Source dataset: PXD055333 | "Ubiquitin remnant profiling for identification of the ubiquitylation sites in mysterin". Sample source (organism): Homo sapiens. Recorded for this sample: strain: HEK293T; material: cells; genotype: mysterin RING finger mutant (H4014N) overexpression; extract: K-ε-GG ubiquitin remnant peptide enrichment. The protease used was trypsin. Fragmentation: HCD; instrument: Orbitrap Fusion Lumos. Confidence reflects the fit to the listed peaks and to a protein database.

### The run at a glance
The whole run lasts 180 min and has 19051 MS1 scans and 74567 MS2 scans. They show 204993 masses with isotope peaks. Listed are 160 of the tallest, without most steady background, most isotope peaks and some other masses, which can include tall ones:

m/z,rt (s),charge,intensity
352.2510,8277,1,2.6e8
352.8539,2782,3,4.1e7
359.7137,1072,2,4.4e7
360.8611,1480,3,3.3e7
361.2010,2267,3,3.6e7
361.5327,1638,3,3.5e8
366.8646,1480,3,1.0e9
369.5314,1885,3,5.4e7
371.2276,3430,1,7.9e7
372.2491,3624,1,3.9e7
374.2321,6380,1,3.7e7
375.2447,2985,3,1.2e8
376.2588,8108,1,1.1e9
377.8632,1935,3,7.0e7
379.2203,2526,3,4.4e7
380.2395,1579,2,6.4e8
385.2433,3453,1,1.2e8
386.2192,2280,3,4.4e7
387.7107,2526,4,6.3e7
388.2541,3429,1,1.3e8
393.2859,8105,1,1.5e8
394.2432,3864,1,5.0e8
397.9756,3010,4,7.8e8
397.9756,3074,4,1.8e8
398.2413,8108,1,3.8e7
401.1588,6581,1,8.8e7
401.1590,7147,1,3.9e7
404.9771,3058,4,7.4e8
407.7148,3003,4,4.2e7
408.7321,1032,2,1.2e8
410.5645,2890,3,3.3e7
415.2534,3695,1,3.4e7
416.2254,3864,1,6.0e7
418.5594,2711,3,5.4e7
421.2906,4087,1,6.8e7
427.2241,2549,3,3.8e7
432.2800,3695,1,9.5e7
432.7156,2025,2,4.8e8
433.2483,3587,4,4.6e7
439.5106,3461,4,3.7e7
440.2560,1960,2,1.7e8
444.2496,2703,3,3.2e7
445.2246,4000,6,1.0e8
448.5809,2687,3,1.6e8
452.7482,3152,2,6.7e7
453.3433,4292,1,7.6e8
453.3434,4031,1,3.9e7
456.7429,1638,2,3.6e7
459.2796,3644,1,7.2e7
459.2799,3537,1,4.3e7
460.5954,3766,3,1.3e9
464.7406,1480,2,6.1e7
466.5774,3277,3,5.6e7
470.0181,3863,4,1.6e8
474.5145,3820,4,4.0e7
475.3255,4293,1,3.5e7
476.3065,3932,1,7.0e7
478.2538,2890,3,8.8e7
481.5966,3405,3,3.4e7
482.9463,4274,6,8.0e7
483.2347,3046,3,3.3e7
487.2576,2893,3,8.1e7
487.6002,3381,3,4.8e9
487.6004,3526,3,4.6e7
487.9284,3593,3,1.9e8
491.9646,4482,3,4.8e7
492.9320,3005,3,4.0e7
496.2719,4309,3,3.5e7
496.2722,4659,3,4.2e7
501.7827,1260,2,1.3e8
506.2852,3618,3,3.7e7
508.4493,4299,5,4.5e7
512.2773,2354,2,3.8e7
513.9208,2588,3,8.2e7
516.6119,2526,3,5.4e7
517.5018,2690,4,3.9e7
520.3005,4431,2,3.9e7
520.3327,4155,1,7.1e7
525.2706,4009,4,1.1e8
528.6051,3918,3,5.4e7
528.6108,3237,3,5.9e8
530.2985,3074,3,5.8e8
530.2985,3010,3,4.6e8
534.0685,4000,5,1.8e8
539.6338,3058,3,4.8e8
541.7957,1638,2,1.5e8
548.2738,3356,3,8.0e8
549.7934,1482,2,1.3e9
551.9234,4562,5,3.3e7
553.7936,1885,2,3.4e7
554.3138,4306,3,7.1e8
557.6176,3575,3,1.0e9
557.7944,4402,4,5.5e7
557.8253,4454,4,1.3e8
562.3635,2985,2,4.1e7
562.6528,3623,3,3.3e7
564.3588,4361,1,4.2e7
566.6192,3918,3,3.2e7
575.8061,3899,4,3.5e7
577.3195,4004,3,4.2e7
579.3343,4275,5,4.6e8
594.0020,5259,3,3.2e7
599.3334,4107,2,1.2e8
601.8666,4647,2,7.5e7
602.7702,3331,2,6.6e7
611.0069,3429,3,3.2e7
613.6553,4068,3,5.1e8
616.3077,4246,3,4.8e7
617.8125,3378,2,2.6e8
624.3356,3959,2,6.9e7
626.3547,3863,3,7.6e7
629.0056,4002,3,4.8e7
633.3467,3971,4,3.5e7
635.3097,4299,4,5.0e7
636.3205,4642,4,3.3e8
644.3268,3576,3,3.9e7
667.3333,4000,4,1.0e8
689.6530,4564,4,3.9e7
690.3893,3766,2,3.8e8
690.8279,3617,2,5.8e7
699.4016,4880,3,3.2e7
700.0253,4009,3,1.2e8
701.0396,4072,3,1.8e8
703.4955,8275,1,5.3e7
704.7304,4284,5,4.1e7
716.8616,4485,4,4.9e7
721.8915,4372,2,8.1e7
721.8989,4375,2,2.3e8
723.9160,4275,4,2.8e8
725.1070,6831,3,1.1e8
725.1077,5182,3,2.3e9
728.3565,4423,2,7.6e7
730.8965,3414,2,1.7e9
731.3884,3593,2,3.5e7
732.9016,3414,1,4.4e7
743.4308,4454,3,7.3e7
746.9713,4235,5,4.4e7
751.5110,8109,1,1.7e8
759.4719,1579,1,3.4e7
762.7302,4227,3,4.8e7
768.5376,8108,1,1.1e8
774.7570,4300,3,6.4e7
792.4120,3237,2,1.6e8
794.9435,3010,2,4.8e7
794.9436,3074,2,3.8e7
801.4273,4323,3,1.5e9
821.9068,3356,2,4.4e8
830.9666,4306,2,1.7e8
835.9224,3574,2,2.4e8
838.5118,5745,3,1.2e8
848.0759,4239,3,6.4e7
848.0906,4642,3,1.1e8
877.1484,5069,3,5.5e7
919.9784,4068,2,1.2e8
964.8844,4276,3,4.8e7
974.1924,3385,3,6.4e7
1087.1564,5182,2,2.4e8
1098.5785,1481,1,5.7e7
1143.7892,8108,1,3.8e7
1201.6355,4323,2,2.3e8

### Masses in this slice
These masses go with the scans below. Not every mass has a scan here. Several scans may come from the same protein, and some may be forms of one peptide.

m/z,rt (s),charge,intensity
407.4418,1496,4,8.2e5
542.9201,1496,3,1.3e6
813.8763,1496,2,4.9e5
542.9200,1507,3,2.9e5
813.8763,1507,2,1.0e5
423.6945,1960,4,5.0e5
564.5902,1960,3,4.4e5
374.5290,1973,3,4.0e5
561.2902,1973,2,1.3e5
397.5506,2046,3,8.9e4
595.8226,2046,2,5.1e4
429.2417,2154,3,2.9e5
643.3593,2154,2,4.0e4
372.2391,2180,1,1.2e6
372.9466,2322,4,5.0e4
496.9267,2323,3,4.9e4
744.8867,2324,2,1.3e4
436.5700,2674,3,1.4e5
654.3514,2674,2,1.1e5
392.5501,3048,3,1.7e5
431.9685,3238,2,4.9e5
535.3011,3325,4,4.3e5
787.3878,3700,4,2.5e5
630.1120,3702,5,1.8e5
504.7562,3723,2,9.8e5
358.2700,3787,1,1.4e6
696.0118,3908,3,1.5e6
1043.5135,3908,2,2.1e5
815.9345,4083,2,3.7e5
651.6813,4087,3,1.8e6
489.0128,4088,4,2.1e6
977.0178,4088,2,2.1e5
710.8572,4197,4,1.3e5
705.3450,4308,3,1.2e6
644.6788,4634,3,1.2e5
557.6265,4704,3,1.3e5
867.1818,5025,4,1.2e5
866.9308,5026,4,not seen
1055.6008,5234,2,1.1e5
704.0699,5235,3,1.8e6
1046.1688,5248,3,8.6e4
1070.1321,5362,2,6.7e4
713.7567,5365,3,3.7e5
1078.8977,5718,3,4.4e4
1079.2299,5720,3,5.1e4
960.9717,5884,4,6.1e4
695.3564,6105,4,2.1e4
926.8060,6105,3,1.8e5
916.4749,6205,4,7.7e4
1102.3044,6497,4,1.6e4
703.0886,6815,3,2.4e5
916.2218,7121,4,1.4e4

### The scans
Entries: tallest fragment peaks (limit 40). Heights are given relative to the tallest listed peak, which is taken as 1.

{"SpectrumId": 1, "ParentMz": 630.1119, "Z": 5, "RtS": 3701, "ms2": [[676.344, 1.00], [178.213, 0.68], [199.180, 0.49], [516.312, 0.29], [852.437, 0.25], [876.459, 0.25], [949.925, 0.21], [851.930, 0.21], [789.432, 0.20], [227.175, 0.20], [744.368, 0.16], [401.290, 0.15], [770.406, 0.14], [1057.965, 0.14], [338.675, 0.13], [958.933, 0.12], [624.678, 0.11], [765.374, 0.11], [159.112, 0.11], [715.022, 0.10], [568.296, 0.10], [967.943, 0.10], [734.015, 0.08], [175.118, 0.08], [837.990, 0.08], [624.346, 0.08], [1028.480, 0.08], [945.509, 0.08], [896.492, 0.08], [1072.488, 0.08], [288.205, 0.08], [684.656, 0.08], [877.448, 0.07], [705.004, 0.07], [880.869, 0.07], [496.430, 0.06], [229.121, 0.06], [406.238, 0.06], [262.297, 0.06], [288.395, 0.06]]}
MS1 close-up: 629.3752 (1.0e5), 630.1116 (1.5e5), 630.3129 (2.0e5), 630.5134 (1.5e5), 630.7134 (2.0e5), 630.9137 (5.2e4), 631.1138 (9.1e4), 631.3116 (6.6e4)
Putative peptide: LIEQIHPSK[GG]DENQHSNASQSLC[Carbamidomethyl]DIIR (good, 90%)
From: Serine/threonine-protein phosphatase 6 regulatory subunit 1 (PPP6R1, Q9UPN7)
Peak labels: 676.34 (y5); 199.18 (a2); 516.31 (y4); 876.46 (y7); 789.43 (y6); 227.18 (b2); 401.29 (y3); 338.68 (y5 2+); 715.02 (b18 3+); 175.12 (y1); 1028.48 (b17 2+); 288.21 (y2)

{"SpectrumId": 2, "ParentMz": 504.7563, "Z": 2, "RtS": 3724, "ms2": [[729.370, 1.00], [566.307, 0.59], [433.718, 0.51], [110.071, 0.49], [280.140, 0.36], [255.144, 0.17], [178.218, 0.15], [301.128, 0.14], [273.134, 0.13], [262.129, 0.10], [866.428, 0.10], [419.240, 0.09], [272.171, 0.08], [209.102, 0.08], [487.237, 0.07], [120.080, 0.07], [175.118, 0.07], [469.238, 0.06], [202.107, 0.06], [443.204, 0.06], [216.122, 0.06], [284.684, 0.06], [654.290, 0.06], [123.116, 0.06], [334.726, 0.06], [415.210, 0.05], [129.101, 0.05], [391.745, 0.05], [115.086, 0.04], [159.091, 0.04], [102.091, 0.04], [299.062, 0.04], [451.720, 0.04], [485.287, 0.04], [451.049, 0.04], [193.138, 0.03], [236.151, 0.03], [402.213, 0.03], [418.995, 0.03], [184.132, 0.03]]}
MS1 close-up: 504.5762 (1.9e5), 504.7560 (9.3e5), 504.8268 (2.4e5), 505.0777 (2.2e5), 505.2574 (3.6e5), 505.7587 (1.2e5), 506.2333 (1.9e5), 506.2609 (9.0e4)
Putative peptide: AAHYFFPR (firm, 99%)
From: AP-3 complex subunit beta-1 (AP3B1, O00203)
Peak labels: 729.37 (y5); 566.31 (y4); 433.72 (y6 2+); 110.07 (imm. H); 280.14 (b3); 255.14 (y2-NH3); 301.13 (int(HY)); 273.13 (int(HY-CO)); 262.13 (b3-H2O); 866.43 (y6); 419.24 (y3); 272.17 (y2); 209.10 (int(AH)); 120.08 (imm. F); 175.12 (y1); 469.24 (y7 2+); 443.20 (b4); 415.21 (a4); 115.09 (a2); 402.21 (y3-NH3)

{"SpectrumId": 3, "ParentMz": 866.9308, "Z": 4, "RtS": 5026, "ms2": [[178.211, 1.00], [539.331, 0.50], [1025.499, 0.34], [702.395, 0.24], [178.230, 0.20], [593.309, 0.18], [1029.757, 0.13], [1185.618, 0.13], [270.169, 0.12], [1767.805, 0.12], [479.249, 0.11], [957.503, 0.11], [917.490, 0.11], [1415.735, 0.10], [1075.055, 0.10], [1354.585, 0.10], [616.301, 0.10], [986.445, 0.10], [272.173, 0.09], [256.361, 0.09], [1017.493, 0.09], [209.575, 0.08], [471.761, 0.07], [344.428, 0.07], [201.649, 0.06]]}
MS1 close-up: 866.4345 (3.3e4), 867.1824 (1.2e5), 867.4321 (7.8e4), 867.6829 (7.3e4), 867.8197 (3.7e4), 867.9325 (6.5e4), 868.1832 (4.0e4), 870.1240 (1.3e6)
Putative peptide: SLK[GG]SGDAAIVEMVPGKPMC[Carbamidomethyl]VESFSQYPPLGR (tentative, 60%)
From: Elongation factor 1-alpha 2 (EEF1A2, Q05639), if the peptide is right
Peak labels: 539.33 (y5); 1025.50 (y18 2+); 702.40 (y6); 593.31 (b11 2+); 1185.62 (b11); 270.17 (y5 2+); 1767.81 (y15); 479.25 (b9 2+); 957.50 (b9); 917.49 (y8); 1415.74 (b13)

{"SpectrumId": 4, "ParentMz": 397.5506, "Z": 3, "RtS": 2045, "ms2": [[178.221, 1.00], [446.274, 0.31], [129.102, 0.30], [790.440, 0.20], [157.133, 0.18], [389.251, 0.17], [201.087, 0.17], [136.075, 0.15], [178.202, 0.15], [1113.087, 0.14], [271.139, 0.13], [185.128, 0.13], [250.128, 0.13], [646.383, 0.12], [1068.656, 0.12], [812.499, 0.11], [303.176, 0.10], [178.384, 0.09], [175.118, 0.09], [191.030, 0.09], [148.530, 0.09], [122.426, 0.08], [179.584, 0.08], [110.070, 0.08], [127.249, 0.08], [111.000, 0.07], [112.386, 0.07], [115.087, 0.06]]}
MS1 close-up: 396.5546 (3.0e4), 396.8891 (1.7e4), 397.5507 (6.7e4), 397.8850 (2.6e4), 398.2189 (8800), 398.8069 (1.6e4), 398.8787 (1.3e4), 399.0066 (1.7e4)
Putative peptide: LAESGSSLGK[GG]K (good, 95%)
From: FAD synthase (FLAD1, Q8NFF5)
Peak labels: 446.27 (y3); 129.10 (y1-H2O); 790.44 (y7); 157.13 (a2); 389.25 (y2); 185.13 (b2); 646.38 (y5)

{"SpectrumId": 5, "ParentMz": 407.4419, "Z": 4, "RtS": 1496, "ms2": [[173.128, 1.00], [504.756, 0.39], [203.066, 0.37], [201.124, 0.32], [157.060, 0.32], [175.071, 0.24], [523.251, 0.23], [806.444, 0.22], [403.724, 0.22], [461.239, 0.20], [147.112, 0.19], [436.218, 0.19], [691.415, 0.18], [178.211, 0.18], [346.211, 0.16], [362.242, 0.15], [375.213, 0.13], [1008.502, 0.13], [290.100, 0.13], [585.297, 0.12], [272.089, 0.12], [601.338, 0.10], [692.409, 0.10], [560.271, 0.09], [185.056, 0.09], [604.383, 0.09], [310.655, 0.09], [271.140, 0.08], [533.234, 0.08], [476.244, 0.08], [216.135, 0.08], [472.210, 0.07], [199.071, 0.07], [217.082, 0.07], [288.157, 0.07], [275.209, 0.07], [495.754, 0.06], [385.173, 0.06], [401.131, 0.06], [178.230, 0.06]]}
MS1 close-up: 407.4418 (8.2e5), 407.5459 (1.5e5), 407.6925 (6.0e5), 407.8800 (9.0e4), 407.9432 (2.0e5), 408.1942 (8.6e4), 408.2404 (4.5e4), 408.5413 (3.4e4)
Putative peptide: SLSDSESDDSK[GG]SKK (firm, 99%)
From: Chromobox protein homolog 3 (CBX3, Q13185)
Peak labels: 173.13 (a2); 504.76 (y8 2+); 203.07 (int(SD)); 201.12 (b2); 175.07 (int(SD-CO)); 806.44 (y6); 403.72 (y6 2+); 461.24 (y7 2+); 147.11 (y1); 691.42 (y5); 346.21 (y5 2+); 362.24 (y3); 1008.50 (y8); 290.10 (int(SDS)); 272.09 (int(SDS-H2O)); 560.27 (y9-H2O 2+); 185.06 (int(SD-H2O)); 604.38 (y4); 216.14 (int(SK)); 472.21 (b5-H2O); 199.07 (int(SE-H2O)); 217.08 (int(SE)); 288.16 (b3); 275.21 (y2); 495.75 (y8-H2O 2+); 385.17 (b4-H2O)

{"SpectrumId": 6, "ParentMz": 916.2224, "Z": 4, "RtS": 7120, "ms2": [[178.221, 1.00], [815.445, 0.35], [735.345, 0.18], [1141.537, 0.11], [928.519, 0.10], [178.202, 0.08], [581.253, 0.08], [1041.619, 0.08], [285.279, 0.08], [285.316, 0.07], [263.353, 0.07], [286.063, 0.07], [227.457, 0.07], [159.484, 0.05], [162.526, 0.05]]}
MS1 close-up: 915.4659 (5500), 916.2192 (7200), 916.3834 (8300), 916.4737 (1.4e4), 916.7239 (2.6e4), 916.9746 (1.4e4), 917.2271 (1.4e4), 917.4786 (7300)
Putative peptide: SHPDNAIPIK[GG]SWFSDPSDTALLNLLPMLDALR (tentative, 60%)
From: CTD nuclear envelope phosphatase 1 (CTDNEP1, O95476), if the peptide is right
Peak labels: 815.45 (y7); 735.35 (b7); 928.52 (y8); 1041.62 (y9)

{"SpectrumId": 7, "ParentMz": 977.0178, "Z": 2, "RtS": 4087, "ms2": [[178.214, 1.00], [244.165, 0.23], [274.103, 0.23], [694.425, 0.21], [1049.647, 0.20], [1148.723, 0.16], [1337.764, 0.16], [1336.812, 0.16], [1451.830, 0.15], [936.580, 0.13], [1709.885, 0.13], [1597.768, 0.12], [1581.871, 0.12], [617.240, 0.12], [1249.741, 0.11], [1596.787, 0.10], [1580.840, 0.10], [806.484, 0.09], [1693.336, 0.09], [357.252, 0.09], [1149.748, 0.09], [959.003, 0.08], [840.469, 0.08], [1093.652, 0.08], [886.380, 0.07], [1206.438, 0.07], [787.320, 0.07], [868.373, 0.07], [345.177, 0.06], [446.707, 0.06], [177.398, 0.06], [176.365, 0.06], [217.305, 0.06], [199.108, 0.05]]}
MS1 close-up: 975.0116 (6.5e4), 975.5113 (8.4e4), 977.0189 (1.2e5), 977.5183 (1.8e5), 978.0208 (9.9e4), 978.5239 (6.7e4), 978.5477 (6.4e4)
Putative peptide: TGDVEDSTVLK[GG]SLHLPK (firm, 99%)
From: FAS-associated factor 1 (FAF1, Q9UNN5)
Peak labels: 244.17 (y2); 274.10 (b3); 694.43 (y6); 1049.65 (y8); 1148.72 (y9); 1336.81 (y11); 1451.83 (y12); 936.58 (y7); 1709.89 (b15); 617.24 (b6); 1249.74 (y10); 1596.79 (b14); 1580.84 (y13); 357.25 (y3); 840.47 (y14 2+); 886.38 (b9-H2O); 787.32 (b8-H2O)

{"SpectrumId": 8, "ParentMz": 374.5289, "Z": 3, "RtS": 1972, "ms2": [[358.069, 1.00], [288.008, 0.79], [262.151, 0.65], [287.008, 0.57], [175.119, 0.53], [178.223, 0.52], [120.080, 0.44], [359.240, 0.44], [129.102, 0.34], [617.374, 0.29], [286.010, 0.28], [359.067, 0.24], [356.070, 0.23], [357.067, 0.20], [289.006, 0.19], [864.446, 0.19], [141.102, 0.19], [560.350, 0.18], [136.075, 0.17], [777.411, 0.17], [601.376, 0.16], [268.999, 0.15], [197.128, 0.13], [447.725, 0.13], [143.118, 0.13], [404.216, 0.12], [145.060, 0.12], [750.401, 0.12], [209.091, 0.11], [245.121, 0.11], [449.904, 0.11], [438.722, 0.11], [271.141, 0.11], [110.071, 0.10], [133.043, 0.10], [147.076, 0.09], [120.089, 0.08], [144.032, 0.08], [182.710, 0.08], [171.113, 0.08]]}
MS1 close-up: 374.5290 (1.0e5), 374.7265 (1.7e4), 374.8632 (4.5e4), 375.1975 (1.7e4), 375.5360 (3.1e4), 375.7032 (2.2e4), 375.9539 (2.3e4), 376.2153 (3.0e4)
Putative peptide: LGSSC[Carbamidomethyl]K[GG]ISR (firm, 99%)
From: tRNA (guanine(6)-N(2))-methyltransferase THUMP3 (THUMPD3, Q9BV44)
Peak labels: 262.15 (y2); 175.12 (y1); 617.37 (y4); 864.45 (y6); 777.41 (y5); 143.12 (a2); 245.12 (y2-NH3); 133.04 (imm. C(cam)); 171.11 (b2)

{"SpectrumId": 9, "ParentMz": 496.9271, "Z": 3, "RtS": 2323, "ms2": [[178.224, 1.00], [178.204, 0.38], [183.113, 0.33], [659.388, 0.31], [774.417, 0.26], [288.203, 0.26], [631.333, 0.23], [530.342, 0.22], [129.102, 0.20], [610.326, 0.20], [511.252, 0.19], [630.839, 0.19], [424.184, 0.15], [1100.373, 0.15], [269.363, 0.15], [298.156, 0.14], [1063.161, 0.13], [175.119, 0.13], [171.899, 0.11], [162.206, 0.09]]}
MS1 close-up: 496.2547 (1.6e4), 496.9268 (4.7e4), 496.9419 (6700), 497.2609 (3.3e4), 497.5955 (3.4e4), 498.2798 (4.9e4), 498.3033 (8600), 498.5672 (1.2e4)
Putative peptide: EVGKDVSDEK[GG]LR (firm, 99%)
From: Citrate synthase, mitochondrial (CS, O75390)
Peak labels: 659.39 (y4); 774.42 (y5); 288.20 (y2); 530.34 (y3); 610.33 (b6-H2O); 511.25 (b5-H2O); 630.84 (y10 2+); 175.12 (y1)

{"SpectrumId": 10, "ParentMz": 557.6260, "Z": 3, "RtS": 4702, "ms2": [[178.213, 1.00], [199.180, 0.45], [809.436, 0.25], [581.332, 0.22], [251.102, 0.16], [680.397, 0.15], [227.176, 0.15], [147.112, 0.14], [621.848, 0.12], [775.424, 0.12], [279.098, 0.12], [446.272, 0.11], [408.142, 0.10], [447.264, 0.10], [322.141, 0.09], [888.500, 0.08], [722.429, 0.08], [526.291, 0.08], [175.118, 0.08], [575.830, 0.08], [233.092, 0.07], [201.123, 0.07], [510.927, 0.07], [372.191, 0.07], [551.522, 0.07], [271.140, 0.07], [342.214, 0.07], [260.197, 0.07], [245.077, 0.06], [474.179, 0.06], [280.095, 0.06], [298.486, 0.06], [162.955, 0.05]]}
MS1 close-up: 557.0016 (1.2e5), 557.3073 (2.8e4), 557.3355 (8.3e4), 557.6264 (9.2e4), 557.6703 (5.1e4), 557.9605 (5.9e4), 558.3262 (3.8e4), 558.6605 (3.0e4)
Putative peptide: YDEIVK[GG]EVSAYIK (firm, 99%)
From: Elongation factor 1-alpha 2 (EEF1A2, Q05639)
Peak labels: 809.44 (y7); 581.33 (y5); 251.10 (a2); 680.40 (y6); 147.11 (y1); 279.10 (b2); 408.14 (b3); 322.14 (int(SAY)); 526.29 (y8 2+); 575.83 (y9 2+); 260.20 (y2)

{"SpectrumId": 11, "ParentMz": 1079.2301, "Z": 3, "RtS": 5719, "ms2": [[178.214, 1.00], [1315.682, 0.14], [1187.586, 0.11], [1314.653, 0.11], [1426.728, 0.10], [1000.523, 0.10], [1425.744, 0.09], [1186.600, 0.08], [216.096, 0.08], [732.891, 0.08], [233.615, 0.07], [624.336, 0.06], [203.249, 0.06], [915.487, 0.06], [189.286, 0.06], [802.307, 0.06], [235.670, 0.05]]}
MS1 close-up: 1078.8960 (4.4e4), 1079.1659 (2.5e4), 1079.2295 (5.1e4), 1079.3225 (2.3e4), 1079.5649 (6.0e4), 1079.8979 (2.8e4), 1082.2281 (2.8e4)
Putative peptide: SQIK[GG]EGKPSWGLPIDAVQWDIC[Carbamidomethyl]NLPLR as its M+1 isotope (speculative, 30%); or SQIKEGK[GG]PSWGLPIDAVQWDIC[Carbamidomethyl]NLPLR as its M+1 isotope (speculative, 30%)
Positional isomers that this scan does not fully resolve.
From: tRNA (guanine(6)-N(2))-methyltransferase THUMP3 (THUMPD3, Q9BV44), if the peptide is right
Peak labels under the best match: 1314.65 (y10); 1000.52 (y8); 1425.74 (b12); 1186.60 (y9); 216.10 (b2); 624.34 (int(PIDAVQ))

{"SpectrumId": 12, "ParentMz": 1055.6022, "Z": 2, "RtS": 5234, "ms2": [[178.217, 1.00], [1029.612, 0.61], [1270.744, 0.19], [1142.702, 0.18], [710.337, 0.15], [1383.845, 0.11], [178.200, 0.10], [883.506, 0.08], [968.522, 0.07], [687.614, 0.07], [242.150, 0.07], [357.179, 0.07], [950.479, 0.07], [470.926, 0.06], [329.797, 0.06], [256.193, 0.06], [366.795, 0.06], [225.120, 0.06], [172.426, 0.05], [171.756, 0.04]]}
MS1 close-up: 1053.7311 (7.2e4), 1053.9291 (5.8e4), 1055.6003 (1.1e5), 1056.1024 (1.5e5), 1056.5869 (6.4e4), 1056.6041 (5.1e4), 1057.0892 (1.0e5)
Putative peptide: QILENELQIPVSK[GG]MLLK (good, 85%)
From: FAS-associated factor 1 (FAF1, Q9UNN5)
Peak labels: 1029.61 (y8); 1270.74 (y10); 1142.70 (y9); 710.34 (b6-NH3); 1383.85 (y11); 968.52 (b8); 242.15 (b2); 357.18 (int(LEN)); 950.48 (b8-H2O); 225.12 (b2-NH3)

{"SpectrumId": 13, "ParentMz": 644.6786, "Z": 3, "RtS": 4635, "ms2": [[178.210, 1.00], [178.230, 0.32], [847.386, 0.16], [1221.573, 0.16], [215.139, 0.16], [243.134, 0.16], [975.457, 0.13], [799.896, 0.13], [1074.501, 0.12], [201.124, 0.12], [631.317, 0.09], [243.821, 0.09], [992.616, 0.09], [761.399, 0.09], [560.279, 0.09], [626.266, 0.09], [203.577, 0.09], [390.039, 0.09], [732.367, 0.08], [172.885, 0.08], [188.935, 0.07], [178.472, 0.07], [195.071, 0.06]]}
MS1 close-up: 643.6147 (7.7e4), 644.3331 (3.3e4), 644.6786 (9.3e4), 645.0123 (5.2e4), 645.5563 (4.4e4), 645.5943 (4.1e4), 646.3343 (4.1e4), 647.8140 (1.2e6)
Putative peptide: IELLK[GG]FVQSEAQQER (firm, 99%)
From: Cell division cycle 7-related protein kinase (CDC7, O00311)
Peak labels: 847.39 (y7); 1221.57 (y10); 215.14 (a2); 243.13 (b2); 975.46 (y8); 1074.50 (y9); 631.32 (y5); 560.28 (y4); 732.37 (y11 2+)

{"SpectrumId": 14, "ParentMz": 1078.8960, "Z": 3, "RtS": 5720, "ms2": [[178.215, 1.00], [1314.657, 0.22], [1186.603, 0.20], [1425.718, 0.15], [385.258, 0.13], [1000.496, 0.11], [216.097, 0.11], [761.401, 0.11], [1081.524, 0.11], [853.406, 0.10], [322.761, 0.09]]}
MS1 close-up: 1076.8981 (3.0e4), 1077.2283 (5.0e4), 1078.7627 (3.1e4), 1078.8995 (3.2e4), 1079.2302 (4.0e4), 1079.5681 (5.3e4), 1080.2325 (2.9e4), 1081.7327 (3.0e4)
Putative peptide: SQIK[GG]EGKPSWGLPIDAVQWDIC[Carbamidomethyl]NLPLR (speculative, 30%); or SQIKEGK[GG]PSWGLPIDAVQWDIC[Carbamidomethyl]NLPLR (speculative, 30%)
Positional isomers that this scan does not fully resolve.
From: tRNA (guanine(6)-N(2))-methyltransferase THUMP3 (THUMPD3, Q9BV44), if the peptide is right
Peak labels under the best match: 1314.66 (y10); 1186.60 (y9); 1425.72 (b24 2+); 385.26 (y3); 216.10 (b2)

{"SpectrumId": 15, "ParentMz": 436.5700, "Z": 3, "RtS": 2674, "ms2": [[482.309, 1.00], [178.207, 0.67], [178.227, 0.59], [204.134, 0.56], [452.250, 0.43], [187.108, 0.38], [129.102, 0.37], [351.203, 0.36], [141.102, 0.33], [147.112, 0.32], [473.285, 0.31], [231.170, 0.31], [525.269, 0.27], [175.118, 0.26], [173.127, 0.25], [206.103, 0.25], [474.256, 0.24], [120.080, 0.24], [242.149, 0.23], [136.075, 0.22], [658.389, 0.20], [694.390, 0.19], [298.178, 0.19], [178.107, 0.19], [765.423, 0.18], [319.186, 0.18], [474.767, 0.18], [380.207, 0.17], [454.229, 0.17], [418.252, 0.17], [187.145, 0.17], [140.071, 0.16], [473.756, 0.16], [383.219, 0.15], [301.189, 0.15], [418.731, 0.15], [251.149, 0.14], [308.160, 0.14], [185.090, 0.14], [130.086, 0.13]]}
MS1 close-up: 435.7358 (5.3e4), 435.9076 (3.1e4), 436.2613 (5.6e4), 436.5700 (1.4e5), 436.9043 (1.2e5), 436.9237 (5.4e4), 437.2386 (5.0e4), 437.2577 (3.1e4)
Putative peptide: ETIQAAK[GG]TFGK (firm, 99%)
From: Cell division cycle 7-related protein kinase (CDC7, O00311)
Peak labels: 204.13 (y2); 452.25 (y4); 187.11 (y2-NH3); 129.10 (y1-H2O); 351.20 (y3); 147.11 (y1); 525.27 (b5-H2O); 474.26 (y8-NH3 2+); 120.08 (imm. F); 694.39 (y5); 765.42 (y6); 454.23 (b4-H2O); 473.76 (y8-H2O 2+); 383.22 (y6 2+); 418.73 (y7 2+); 130.09 (y1-NH3)

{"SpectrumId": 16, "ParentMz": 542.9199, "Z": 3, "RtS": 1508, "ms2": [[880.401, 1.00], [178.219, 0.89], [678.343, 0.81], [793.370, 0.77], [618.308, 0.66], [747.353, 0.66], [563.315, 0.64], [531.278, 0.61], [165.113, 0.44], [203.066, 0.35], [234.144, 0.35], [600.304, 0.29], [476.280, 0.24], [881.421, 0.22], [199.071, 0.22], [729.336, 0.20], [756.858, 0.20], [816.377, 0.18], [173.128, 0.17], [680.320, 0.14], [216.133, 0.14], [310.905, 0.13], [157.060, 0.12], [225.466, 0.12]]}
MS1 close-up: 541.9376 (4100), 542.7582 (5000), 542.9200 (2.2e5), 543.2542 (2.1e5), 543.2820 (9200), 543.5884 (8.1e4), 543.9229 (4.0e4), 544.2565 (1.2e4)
Putative peptide: KSLSDSESDDSK[GG]SK (firm, 99%)
From: Chromobox protein homolog 3 (CBX3, Q13185)
Peak labels: 880.40 (y7); 678.34 (y5); 793.37 (y6); 618.31 (b6); 747.35 (b7); 563.32 (y4); 531.28 (b5); 165.11 (b3 2+); 203.07 (int(SD)); 234.14 (y2); 600.30 (b6-H2O); 476.28 (y3); 729.34 (b7-H2O); 816.38 (b8-H2O); 216.13 (b2)

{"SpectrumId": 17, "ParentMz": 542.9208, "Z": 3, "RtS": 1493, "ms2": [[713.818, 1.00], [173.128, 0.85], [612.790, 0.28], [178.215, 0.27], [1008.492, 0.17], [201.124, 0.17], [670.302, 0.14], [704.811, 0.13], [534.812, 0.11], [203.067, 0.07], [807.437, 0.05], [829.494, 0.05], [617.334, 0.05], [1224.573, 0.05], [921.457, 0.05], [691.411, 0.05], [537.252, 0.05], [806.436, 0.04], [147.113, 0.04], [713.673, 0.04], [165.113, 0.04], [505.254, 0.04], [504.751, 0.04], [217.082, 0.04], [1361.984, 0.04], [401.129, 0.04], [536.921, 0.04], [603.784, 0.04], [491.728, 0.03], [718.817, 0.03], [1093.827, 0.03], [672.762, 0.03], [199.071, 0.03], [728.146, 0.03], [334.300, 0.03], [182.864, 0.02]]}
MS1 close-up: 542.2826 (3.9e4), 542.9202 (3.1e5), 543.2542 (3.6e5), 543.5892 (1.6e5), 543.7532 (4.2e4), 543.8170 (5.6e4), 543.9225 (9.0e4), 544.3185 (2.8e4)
The same neutral mass as scan 5, at another charge and at about the same time. A modification may sit on another residue here, which would move the fragments between the two sites. Recurring here: that scan's b2, y1, y5, y6, y8 and y8 2+.
Putative peptide: SLSDSESDDSKSK[GG]K (tentative, 55%); or SLSDSESDDSK[GG]SKK (tentative, 40%)
Positional isomers that this scan does not fully resolve.
From: Chromobox protein homolog 3 (CBX3, Q13185)
Peak labels under the best match: 713.82 (y12 2+); 173.13 (a2); 612.79 (y10 2+); 1008.49 (y8); 201.12 (b2); 670.30 (y11 2+); 704.81 (y12-H2O 2+); 203.07 (int(SD)); 1224.57 (y10); 921.46 (y7); 691.41 (y5); 537.25 (prec-H2O 3+ isotope); 806.44 (y6); 147.11 (y1); 505.25 (y8 2+ isotope); 504.75 (y8 2+); 217.08 (int(SE)); 536.92 (prec-H2O 3+); 603.78 (y10-H2O 2+); 199.07 (int(SE-H2O))

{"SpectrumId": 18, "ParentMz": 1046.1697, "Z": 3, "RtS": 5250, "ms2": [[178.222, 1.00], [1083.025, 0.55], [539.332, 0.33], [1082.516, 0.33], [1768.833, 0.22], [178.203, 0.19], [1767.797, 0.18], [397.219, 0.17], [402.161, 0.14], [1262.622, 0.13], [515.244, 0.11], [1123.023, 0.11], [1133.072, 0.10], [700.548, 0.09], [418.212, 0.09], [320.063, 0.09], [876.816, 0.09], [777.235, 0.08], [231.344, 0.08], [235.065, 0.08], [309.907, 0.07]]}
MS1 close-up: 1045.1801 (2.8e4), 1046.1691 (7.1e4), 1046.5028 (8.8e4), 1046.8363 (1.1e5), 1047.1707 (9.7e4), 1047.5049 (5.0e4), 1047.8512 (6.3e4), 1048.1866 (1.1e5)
Putative peptide: SGDAAIVEMVPGK[GG]PMC[Carbamidomethyl]VESFSQYPPLGR (tentative, 60%)
From: Elongation factor 1-alpha 2 (EEF1A2, Q05639), if the peptide is right
Peak labels: 1083.03 (y18 2+ isotope); 539.33 (y5); 1082.52 (y18 2+); 397.22 (int(PGK[GG])); 402.16 (b5); 1262.62 (y11-H2O); 515.24 (b6)

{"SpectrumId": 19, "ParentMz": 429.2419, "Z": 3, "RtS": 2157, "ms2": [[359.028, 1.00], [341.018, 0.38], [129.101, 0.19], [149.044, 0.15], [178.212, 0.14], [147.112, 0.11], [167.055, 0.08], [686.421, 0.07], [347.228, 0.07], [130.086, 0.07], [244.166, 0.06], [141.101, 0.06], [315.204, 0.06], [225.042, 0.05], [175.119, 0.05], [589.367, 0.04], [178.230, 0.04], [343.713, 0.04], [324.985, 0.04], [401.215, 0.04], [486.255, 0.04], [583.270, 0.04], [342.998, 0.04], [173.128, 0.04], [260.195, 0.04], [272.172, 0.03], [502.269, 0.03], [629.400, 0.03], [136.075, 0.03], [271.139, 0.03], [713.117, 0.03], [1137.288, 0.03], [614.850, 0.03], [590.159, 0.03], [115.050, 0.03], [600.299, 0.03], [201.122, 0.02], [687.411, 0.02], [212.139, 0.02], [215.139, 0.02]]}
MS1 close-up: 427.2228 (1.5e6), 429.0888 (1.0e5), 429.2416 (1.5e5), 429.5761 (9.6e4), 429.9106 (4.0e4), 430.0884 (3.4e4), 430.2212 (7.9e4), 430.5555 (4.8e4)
Putative peptide: KLEDNPK[GG]SLK (firm, 99%)
From: Elongation factor 1-alpha 2 (EEF1A2, Q05639)
Peak labels: 129.10 (y1-H2O); 147.11 (y1); 686.42 (y5); 347.23 (y3); 130.09 (y1-NH3); 589.37 (y4); 343.71 (y5 2+); 486.26 (b4); 583.27 (b5-NH3); 260.20 (y2); 600.30 (b5)

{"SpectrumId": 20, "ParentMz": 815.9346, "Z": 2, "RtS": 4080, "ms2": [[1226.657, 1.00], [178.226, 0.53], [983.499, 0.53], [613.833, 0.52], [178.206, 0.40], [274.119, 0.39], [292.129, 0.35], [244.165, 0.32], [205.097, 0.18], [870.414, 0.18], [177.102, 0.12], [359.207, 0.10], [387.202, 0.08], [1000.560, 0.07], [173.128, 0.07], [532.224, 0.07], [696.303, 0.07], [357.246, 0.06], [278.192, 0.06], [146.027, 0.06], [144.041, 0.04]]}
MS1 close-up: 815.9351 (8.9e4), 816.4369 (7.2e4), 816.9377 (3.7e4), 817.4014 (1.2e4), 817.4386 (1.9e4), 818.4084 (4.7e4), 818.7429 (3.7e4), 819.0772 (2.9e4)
Putative peptide: GFSIPEC[Carbamidomethyl]QK[GG]LLPK (firm, 99%)
From: Citrate synthase, mitochondrial (CS, O75390)
Peak labels: 1226.66 (y9); 613.83 (y9 2+); 274.12 (b3-H2O); 292.13 (b3); 244.17 (y2); 205.10 (b2); 870.41 (int(PEC[Carbamidomethyl]QK[GG]L)); 177.10 (a2); 387.20 (b4-H2O); 1000.56 (y7); 357.25 (y3)

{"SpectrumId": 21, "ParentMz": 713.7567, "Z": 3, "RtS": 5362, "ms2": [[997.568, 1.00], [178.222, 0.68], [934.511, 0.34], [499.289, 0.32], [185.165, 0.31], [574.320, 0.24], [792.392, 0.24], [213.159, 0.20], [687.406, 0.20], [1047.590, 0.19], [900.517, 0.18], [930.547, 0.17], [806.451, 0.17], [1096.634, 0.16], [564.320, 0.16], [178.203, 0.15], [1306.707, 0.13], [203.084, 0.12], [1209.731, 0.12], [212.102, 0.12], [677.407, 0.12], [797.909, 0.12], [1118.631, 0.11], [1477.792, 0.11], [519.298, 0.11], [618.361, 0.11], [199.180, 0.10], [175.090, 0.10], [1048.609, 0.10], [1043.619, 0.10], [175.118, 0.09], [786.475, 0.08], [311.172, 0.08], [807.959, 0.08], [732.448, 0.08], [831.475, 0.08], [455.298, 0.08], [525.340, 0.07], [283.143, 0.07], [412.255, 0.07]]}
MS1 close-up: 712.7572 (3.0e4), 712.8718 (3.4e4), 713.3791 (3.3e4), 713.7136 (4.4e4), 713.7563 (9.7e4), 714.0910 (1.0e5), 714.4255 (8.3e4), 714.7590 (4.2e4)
Putative peptide: LVAQLYK[GG]IVPNVLLEQGK (firm, 99%)
From: Citrate synthase, mitochondrial (CS, O75390)
Peak labels: 997.57 (y9); 499.29 (y9 2+); 185.17 (a2); 574.32 (y5); 213.16 (b2); 687.41 (y6); 900.52 (y8); 930.55 (b7); 1096.63 (y10); 1209.73 (y11); 212.10 (int(PN)); 677.41 (b11 2+); 618.36 (int(YK[GG]IV)); 1043.62 (b8); 786.48 (y7); 311.17 (int(VPN)); 807.96 (y13 2+); 455.30 (int(K[GG]IV)); 525.34 (b5); 412.26 (b4)

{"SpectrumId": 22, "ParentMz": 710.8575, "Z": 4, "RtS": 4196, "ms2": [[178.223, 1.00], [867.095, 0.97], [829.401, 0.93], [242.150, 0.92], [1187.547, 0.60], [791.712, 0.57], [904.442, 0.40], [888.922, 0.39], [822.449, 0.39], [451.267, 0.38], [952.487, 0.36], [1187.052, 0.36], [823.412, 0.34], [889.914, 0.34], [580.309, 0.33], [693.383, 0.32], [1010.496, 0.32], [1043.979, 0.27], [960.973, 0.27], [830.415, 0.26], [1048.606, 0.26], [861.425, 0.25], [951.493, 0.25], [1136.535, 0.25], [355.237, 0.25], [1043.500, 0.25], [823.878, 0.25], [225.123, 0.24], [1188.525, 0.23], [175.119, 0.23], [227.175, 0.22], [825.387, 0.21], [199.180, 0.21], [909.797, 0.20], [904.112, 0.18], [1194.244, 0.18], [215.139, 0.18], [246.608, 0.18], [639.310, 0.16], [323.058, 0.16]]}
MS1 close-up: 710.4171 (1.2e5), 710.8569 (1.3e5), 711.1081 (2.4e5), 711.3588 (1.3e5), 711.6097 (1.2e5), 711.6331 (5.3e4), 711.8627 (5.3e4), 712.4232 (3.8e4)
Putative peptide: LQLLTGEHRPEDEEELEK[GG]ELYR (firm, 99%)
From: Metaxin-1 (MTX1, Q13505)
Peak labels: 867.10 (y20 3+); 829.40 (y19 3+); 242.15 (b2); 1187.55 (y18 2+ isotope); 791.71 (y18 3+); 888.92 (b15 2+); 822.45 (y5); 451.27 (y3); 1187.05 (y18 2+); 580.31 (y4); 1048.61 (b9); 951.49 (y6); 1136.54 (y17 2+); 355.24 (b3); 1043.50 (y15 2+); 225.12 (b2-NH3); 175.12 (y1); 227.18 (int(LL)); 199.18 (int(LL-CO)); 909.80 (y21 3+); 215.14 (int(LT))

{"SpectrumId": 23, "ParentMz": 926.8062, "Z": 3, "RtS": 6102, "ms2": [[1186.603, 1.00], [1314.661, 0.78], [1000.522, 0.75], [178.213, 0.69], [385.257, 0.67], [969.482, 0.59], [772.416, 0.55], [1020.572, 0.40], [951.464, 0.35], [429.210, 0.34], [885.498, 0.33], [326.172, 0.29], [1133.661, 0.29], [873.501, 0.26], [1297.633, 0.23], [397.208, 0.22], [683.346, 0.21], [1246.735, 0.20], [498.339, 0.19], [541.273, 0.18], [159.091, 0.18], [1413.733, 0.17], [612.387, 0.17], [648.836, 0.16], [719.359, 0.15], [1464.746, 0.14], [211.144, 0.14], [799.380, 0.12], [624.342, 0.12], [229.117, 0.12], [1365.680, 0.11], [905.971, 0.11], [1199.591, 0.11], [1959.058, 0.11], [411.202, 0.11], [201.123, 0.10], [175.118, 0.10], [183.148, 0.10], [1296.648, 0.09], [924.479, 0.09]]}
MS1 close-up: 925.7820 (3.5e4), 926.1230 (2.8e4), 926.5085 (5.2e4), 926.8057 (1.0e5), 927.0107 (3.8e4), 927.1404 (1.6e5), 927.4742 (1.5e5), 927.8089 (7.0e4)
Putative peptide: EGK[GG]PSWGLPIDAVQWDIC[Carbamidomethyl]NLPLR (firm, 99%)
From: tRNA (guanine(6)-N(2))-methyltransferase THUMP3 (THUMPD3, Q9BV44)
Peak labels: 1186.60 (y9); 1314.66 (y10); 1000.52 (y8); 385.26 (y3); 969.48 (b8); 772.42 (y6); 951.46 (b8-H2O); 429.21 (b3); 885.50 (y7); 326.17 (int(PID)); 1297.63 (y10-NH3); 397.21 (int(PIDA)); 683.35 (b12 2+); 498.34 (y4); 541.27 (int(PSWGL)); 159.09 (imm. W); 1413.73 (y11); 612.39 (y5); 648.84 (y10-H2O 2+); 1464.75 (b13); 211.14 (int(LP)); 799.38 (b6); 229.12 (int(ID)); 1365.68 (b12); 411.20 (b3-H2O); 201.12 (int(ID-CO)); 175.12 (y1); 183.15 (int(LP-CO))

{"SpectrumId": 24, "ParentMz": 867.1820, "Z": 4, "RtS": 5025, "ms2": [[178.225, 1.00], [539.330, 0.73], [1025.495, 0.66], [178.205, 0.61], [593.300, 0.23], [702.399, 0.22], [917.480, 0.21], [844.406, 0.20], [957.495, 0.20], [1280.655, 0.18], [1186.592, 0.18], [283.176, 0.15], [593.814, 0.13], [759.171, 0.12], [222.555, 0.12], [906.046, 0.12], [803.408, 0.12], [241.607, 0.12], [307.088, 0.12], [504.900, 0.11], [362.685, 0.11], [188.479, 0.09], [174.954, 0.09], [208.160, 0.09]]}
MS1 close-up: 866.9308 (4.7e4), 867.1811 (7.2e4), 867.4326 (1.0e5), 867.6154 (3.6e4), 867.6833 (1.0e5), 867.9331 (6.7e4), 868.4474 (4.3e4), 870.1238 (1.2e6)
Putative peptide: SLK[GG]SGDAAIVEMVPGKPMC[Carbamidomethyl]VESFSQYPPLGR as its M+1 isotope (tentative, 60%)
From: Elongation factor 1-alpha 2 (EEF1A2, Q05639), if the peptide is right
Peak labels: 539.33 (y5); 1025.50 (y18 2+); 593.30 (b11 2+); 702.40 (y6); 917.48 (y8); 844.41 (b8); 957.50 (b9); 283.18 (int(PGK))

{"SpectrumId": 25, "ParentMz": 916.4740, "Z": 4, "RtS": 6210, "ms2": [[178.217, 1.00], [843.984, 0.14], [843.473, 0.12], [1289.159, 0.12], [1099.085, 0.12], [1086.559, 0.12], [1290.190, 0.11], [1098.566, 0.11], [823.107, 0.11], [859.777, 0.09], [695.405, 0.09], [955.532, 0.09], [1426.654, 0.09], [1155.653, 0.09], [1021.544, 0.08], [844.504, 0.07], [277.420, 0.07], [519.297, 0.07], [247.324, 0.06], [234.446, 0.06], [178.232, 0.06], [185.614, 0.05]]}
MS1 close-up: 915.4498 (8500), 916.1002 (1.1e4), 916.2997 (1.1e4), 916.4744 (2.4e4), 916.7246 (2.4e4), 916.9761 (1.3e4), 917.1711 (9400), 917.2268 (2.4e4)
Putative peptide: LPQGSLVPYMPNAVEQASEAVYKLAESGSSLGK[GG]K (speculative, 35%); or LPQGSLVPYMPNAVEQASEAVYK[GG]LAESGSSLGKK (speculative, 20%)
Positional isomers that this scan does not fully resolve.
From: FAD synthase (FLAD1, Q8NFF5), if the peptide is right
Peak labels under the best match: 1289.16 (y24 2+); 1086.56 (b10); 1098.57 (y20 2+); 859.78 (y24 3+); 695.41 (b7); 955.53 (b9)

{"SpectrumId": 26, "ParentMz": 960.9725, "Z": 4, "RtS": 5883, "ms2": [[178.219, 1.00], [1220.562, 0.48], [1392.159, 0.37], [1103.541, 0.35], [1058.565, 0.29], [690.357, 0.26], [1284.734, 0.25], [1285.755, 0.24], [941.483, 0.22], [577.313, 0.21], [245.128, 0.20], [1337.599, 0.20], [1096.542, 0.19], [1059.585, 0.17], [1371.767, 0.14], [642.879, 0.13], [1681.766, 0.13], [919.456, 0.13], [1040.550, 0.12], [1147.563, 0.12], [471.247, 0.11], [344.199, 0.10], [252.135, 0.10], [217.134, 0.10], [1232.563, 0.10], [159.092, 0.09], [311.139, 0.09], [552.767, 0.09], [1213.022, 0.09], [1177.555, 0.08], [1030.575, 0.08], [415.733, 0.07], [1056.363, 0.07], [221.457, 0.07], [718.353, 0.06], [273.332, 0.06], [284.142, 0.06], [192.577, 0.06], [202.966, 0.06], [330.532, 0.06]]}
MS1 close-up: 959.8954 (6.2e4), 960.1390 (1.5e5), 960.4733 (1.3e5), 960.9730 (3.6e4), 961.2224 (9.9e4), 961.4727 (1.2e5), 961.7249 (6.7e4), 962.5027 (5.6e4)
Putative peptide: K[GG]IGYNPATVPFVPISGWHGDNMLEPSPNMPWFK (tentative, 60%)
From: Elongation factor 1-alpha 2 (EEF1A2, Q05639), if the peptide is right
Peak labels: 1220.56 (y21 2+); 1392.16 (y24 2+); 1103.54 (y9); 1058.57 (b9); 690.36 (b5); 941.48 (b8-H2O); 577.31 (y4); 245.13 (int(PF)); 919.46 (y7); 1040.55 (b9-H2O); 471.25 (b8-H2O 2+); 344.20 (int(VPF)); 217.13 (int(PF-CO)); 1232.56 (y10); 159.09 (imm. W); 1030.58 (a9)

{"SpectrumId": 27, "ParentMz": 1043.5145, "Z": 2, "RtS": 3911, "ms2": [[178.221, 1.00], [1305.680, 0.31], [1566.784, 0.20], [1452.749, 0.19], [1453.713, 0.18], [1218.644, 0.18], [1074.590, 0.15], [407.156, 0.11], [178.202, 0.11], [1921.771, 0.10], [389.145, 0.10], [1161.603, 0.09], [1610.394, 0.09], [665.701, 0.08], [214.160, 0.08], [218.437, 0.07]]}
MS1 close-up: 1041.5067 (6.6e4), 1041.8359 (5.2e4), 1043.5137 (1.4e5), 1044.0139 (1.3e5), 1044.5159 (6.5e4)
Putative peptide: EYNLNFSGSSTIQEVK[GG]R (good, 90%)
From: FAS-associated factor 1 (FAF1, Q9UNN5)
Peak labels: 1305.68 (y11); 1566.78 (y13); 1452.75 (y12); 1218.64 (y10); 1074.59 (y8); 407.16 (b3); 389.15 (b3-H2O)

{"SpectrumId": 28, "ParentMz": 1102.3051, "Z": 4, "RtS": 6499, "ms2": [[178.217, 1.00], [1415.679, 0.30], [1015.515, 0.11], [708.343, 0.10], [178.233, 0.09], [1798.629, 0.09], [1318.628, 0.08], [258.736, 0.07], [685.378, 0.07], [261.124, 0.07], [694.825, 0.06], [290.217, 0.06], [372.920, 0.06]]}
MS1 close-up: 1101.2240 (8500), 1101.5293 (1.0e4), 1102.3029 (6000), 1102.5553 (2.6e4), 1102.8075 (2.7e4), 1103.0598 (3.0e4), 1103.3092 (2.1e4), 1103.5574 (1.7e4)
Putative peptide: SASGIVAVPFSEWLLGSK[GG]PASGYQAPYIPSTDPQDWLTQK (tentative, 60%)
From: Nuclear receptor coactivator 4 (NCOA4, Q13772), if the peptide is right
Peak labels: 1415.68 (y12); 1015.52 (y8); 708.34 (y12 2+); 1318.63 (y11)

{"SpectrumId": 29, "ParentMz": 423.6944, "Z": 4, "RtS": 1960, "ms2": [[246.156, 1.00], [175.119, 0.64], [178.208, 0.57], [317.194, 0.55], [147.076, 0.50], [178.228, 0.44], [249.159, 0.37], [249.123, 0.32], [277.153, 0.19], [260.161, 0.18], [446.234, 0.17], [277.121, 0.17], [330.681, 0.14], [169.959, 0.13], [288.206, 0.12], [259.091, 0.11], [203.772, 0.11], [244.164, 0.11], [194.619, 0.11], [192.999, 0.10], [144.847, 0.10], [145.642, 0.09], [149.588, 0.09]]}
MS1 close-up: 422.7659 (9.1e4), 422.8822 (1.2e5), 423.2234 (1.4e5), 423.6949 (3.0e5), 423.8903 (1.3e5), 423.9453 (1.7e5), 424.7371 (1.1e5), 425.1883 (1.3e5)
Putative peptide: AGEK[GG]HC[Carbamidomethyl]FTSNEAAR (good, 90%)
From: tRNA (guanine(6)-N(2))-methyltransferase THUMP3 (THUMPD3, Q9BV44)
Peak labels: 246.16 (y2); 175.12 (y1); 317.19 (y3); 446.23 (y4)

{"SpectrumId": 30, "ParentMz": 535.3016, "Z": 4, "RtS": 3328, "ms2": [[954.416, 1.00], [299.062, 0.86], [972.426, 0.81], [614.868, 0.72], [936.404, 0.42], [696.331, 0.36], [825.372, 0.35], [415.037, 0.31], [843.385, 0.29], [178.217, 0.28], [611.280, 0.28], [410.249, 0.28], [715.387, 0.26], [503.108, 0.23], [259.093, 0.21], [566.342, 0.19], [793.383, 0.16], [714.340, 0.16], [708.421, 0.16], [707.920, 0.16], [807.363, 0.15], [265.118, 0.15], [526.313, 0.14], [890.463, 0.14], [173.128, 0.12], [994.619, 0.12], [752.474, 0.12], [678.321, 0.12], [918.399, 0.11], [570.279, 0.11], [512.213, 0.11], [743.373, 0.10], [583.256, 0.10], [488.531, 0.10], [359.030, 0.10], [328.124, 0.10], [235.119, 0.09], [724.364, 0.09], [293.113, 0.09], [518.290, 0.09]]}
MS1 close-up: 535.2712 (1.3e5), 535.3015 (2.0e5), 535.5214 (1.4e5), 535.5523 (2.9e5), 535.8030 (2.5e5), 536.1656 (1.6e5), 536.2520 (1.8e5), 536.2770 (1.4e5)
Putative peptide: TSHGEVISVPHK[GG]IITHLR (good, 90%)
From: Metaxin-1 (MTX1, Q13505)
Peak labels: 614.87 (y9 2+); 611.28 (b6); 410.25 (y9 3+); 566.34 (y8 2+); 793.38 (b8-H2O); 708.42 (y11 2+ isotope); 707.92 (y11 2+); 526.31 (y4); 994.62 (y7); 752.47 (y6); 512.21 (b5); 724.36 (b7)

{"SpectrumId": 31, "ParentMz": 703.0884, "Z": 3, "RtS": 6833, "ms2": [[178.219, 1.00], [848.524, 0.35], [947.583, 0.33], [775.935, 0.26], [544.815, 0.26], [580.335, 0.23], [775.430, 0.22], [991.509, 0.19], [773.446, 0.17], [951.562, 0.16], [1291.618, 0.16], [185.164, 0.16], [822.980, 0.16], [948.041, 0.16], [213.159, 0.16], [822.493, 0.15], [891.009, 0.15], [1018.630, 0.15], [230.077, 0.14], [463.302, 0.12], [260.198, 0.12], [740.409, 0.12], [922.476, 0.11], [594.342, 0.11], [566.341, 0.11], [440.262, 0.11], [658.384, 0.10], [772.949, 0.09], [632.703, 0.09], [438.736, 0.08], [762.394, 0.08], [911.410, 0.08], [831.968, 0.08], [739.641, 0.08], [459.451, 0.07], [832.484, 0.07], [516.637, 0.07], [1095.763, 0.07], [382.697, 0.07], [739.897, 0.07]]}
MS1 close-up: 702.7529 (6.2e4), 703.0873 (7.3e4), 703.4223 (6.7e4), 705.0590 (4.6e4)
Putative peptide: no reliable match

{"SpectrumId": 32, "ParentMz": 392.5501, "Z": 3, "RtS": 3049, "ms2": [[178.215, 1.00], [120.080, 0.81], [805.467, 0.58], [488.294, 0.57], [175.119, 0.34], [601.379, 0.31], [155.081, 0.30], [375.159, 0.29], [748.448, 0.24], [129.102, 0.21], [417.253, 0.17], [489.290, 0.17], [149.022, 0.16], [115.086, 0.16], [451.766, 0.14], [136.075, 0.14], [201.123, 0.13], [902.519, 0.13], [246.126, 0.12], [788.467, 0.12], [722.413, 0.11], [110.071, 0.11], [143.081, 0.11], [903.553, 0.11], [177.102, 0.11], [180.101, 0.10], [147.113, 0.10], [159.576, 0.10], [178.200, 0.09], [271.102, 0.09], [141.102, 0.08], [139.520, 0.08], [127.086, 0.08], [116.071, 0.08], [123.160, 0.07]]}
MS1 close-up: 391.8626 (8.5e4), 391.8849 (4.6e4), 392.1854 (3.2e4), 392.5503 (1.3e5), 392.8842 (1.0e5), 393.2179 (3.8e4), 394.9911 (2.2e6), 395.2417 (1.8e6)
Putative peptide: AAMPGFIAK[GG]R (firm, 99%)
From: DNA polymerase kappa (POLK, Q9UBT6)
Peak labels: 120.08 (imm. F); 805.47 (y6); 488.29 (y3); 175.12 (y1); 601.38 (y4); 155.08 (int(PG)); 748.45 (y5); 417.25 (y2); 115.09 (a2); 451.77 (y7 2+); 902.52 (y7); 246.13 (a3); 143.08 (b2); 127.09 (int(PG-CO))

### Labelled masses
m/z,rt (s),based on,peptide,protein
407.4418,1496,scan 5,SLSDSESDDSK[GG]SKK,CBX3
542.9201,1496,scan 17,SLSDSESDDSKSK[GG]K (site uncertain),CBX3
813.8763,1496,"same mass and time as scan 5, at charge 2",SLSDSESDDSK[GG]SKK,CBX3
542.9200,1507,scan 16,KSLSDSESDDSK[GG]SK,CBX3
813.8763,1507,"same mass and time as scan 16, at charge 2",KSLSDSESDDSK[GG]SK,CBX3
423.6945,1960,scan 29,AGEK[GG]HC[Carbamidomethyl]FTSNEAAR,THUMPD3
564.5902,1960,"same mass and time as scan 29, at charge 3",AGEK[GG]HC[Carbamidomethyl]FTSNEAAR,THUMPD3
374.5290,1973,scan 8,LGSSC[Carbamidomethyl]K[GG]ISR,THUMPD3
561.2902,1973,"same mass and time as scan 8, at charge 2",LGSSC[Carbamidomethyl]K[GG]ISR,THUMPD3
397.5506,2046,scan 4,LAESGSSLGK[GG]K,FLAD1
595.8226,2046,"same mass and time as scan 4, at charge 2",LAESGSSLGK[GG]K,FLAD1
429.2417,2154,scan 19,KLEDNPK[GG]SLK,EEF1A2
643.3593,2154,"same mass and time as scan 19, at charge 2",KLEDNPK[GG]SLK,EEF1A2
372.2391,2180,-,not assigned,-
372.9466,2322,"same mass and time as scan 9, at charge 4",EVGKDVSDEK[GG]LR,CS
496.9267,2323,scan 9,EVGKDVSDEK[GG]LR,CS
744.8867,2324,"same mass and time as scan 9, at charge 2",EVGKDVSDEK[GG]LR,CS
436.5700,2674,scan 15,ETIQAAK[GG]TFGK,CDC7
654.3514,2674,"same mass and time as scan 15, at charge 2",ETIQAAK[GG]TFGK,CDC7
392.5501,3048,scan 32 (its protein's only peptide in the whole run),AAMPGFIAK[GG]R,POLK (rests on one peptide)
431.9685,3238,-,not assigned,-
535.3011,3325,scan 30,TSHGEVISVPHK[GG]IITHLR,MTX1
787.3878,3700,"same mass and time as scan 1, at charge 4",LIEQIHPSK[GG]DENQHSNASQSLC[Carbamidomethyl]DIIR,PPP6R1
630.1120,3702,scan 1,LIEQIHPSK[GG]DENQHSNASQSLC[Carbamidomethyl]DIIR,PPP6R1
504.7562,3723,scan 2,AAHYFFPR,AP3B1
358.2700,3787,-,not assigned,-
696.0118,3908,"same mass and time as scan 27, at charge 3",EYNLNFSGSSTIQEVK[GG]R,FAF1
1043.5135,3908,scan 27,EYNLNFSGSSTIQEVK[GG]R,FAF1
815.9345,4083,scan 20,GFSIPEC[Carbamidomethyl]QK[GG]LLPK,CS
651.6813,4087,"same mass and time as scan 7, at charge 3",TGDVEDSTVLK[GG]SLHLPK,FAF1
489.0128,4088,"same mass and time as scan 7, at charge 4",TGDVEDSTVLK[GG]SLHLPK,FAF1
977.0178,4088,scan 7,TGDVEDSTVLK[GG]SLHLPK,FAF1
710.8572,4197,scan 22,LQLLTGEHRPEDEEELEK[GG]ELYR,MTX1
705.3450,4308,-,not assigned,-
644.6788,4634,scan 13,IELLK[GG]FVQSEAQQER,CDC7
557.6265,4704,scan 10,YDEIVK[GG]EVSAYIK,EEF1A2
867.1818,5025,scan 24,SLK[GG]SGDAAIVEMVPGKPMC[Carbamidomethyl]VESFSQYPPLGR as its M+1 isotope (uncertain),"EEF1A2, if the peptide is right"
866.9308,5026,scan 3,SLK[GG]SGDAAIVEMVPGKPMC[Carbamidomethyl]VESFSQYPPLGR (uncertain),"EEF1A2, if the peptide is right"
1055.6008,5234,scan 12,QILENELQIPVSK[GG]MLLK,FAF1
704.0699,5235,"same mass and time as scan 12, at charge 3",QILENELQIPVSK[GG]MLLK,FAF1
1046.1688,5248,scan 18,SGDAAIVEMVPGK[GG]PMC[Carbamidomethyl]VESFSQYPPLGR (uncertain),"EEF1A2, if the peptide is right"
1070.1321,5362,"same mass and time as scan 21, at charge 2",LVAQLYK[GG]IVPNVLLEQGK,CS
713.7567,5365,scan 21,LVAQLYK[GG]IVPNVLLEQGK,CS
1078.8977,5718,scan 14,SQIK[GG]EGKPSWGLPIDAVQWDIC[Carbamidomethyl]NLPLR (only a guess),"THUMPD3, if the peptide is right"
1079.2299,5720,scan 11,SQIK[GG]EGKPSWGLPIDAVQWDIC[Carbamidomethyl]NLPLR as its M+1 isotope (only a guess),"THUMPD3, if the peptide is right"
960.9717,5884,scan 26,K[GG]IGYNPATVPFVPISGWHGDNMLEPSPNMPWFK (uncertain),"EEF1A2, if the peptide is right"
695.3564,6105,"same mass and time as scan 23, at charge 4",EGK[GG]PSWGLPIDAVQWDIC[Carbamidomethyl]NLPLR,THUMPD3
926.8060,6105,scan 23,EGK[GG]PSWGLPIDAVQWDIC[Carbamidomethyl]NLPLR,THUMPD3
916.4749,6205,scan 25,LPQGSLVPYMPNAVEQASEAVYKLAESGSSLGK[GG]K (only a guess),"FLAD1, if the peptide is right"
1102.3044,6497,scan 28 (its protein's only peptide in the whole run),SASGIVAVPFSEWLLGSK[GG]PASGYQAPYIPSTDPQDWLTQK (uncertain),"NCOA4, if the peptide is right (rests on one peptide)"
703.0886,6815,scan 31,not assigned,-
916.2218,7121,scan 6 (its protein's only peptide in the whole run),SHPDNAIPIK[GG]SWFSDPSDTALLNLLPMLDALR (uncertain),"CTDNEP1, if the peptide is right (rests on one peptide)"

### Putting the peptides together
- Scans 5, 16 and 17: 2 peptides of Chromobox protein homolog 3 (CBX3, Q13185). These scans cover residues 92-106 of its 183 residues.
- Scans 7, 12 and 27: 3 peptides of FAS-associated factor 1 (FAF1, Q9UNN5). These scans cover residues 127-143, 147-163 and 206-222 of its 650 residues.
- Scans 8, 23 and 29: 3 peptides of tRNA (guanine(6)-N(2))-methyltransferase THUMP3 (THUMPD3, Q9BV44). These scans cover residues 60-68, 234-247 and 374-396 of its 507 residues. Scans 11 and 14 may belong here too.
- Scans 9, 20 and 21: 3 peptides of Citrate synthase, mitochondrial (CS, O75390). These scans cover residues 95-107, 318-329 and 376-393 of its 466 residues.
- Scans 10 and 19: 2 peptides of Elongation factor 1-alpha 2 (EEF1A2, Q05639). These scans cover residues 167-179 and 386-395 of its 463 residues. Scans 3, 18, 24 and 26 may belong here too.
- Scans 13 and 15: 2 peptides of Cell division cycle 7-related protein kinase (CDC7, O00311). These scans cover residues 208-222 and 435-445 of its 574 residues.
- Scans 22 and 30: 2 peptides of Metaxin-1 (MTX1, Q13505). These scans cover residues 207-224 and 300-321 of its 466 residues.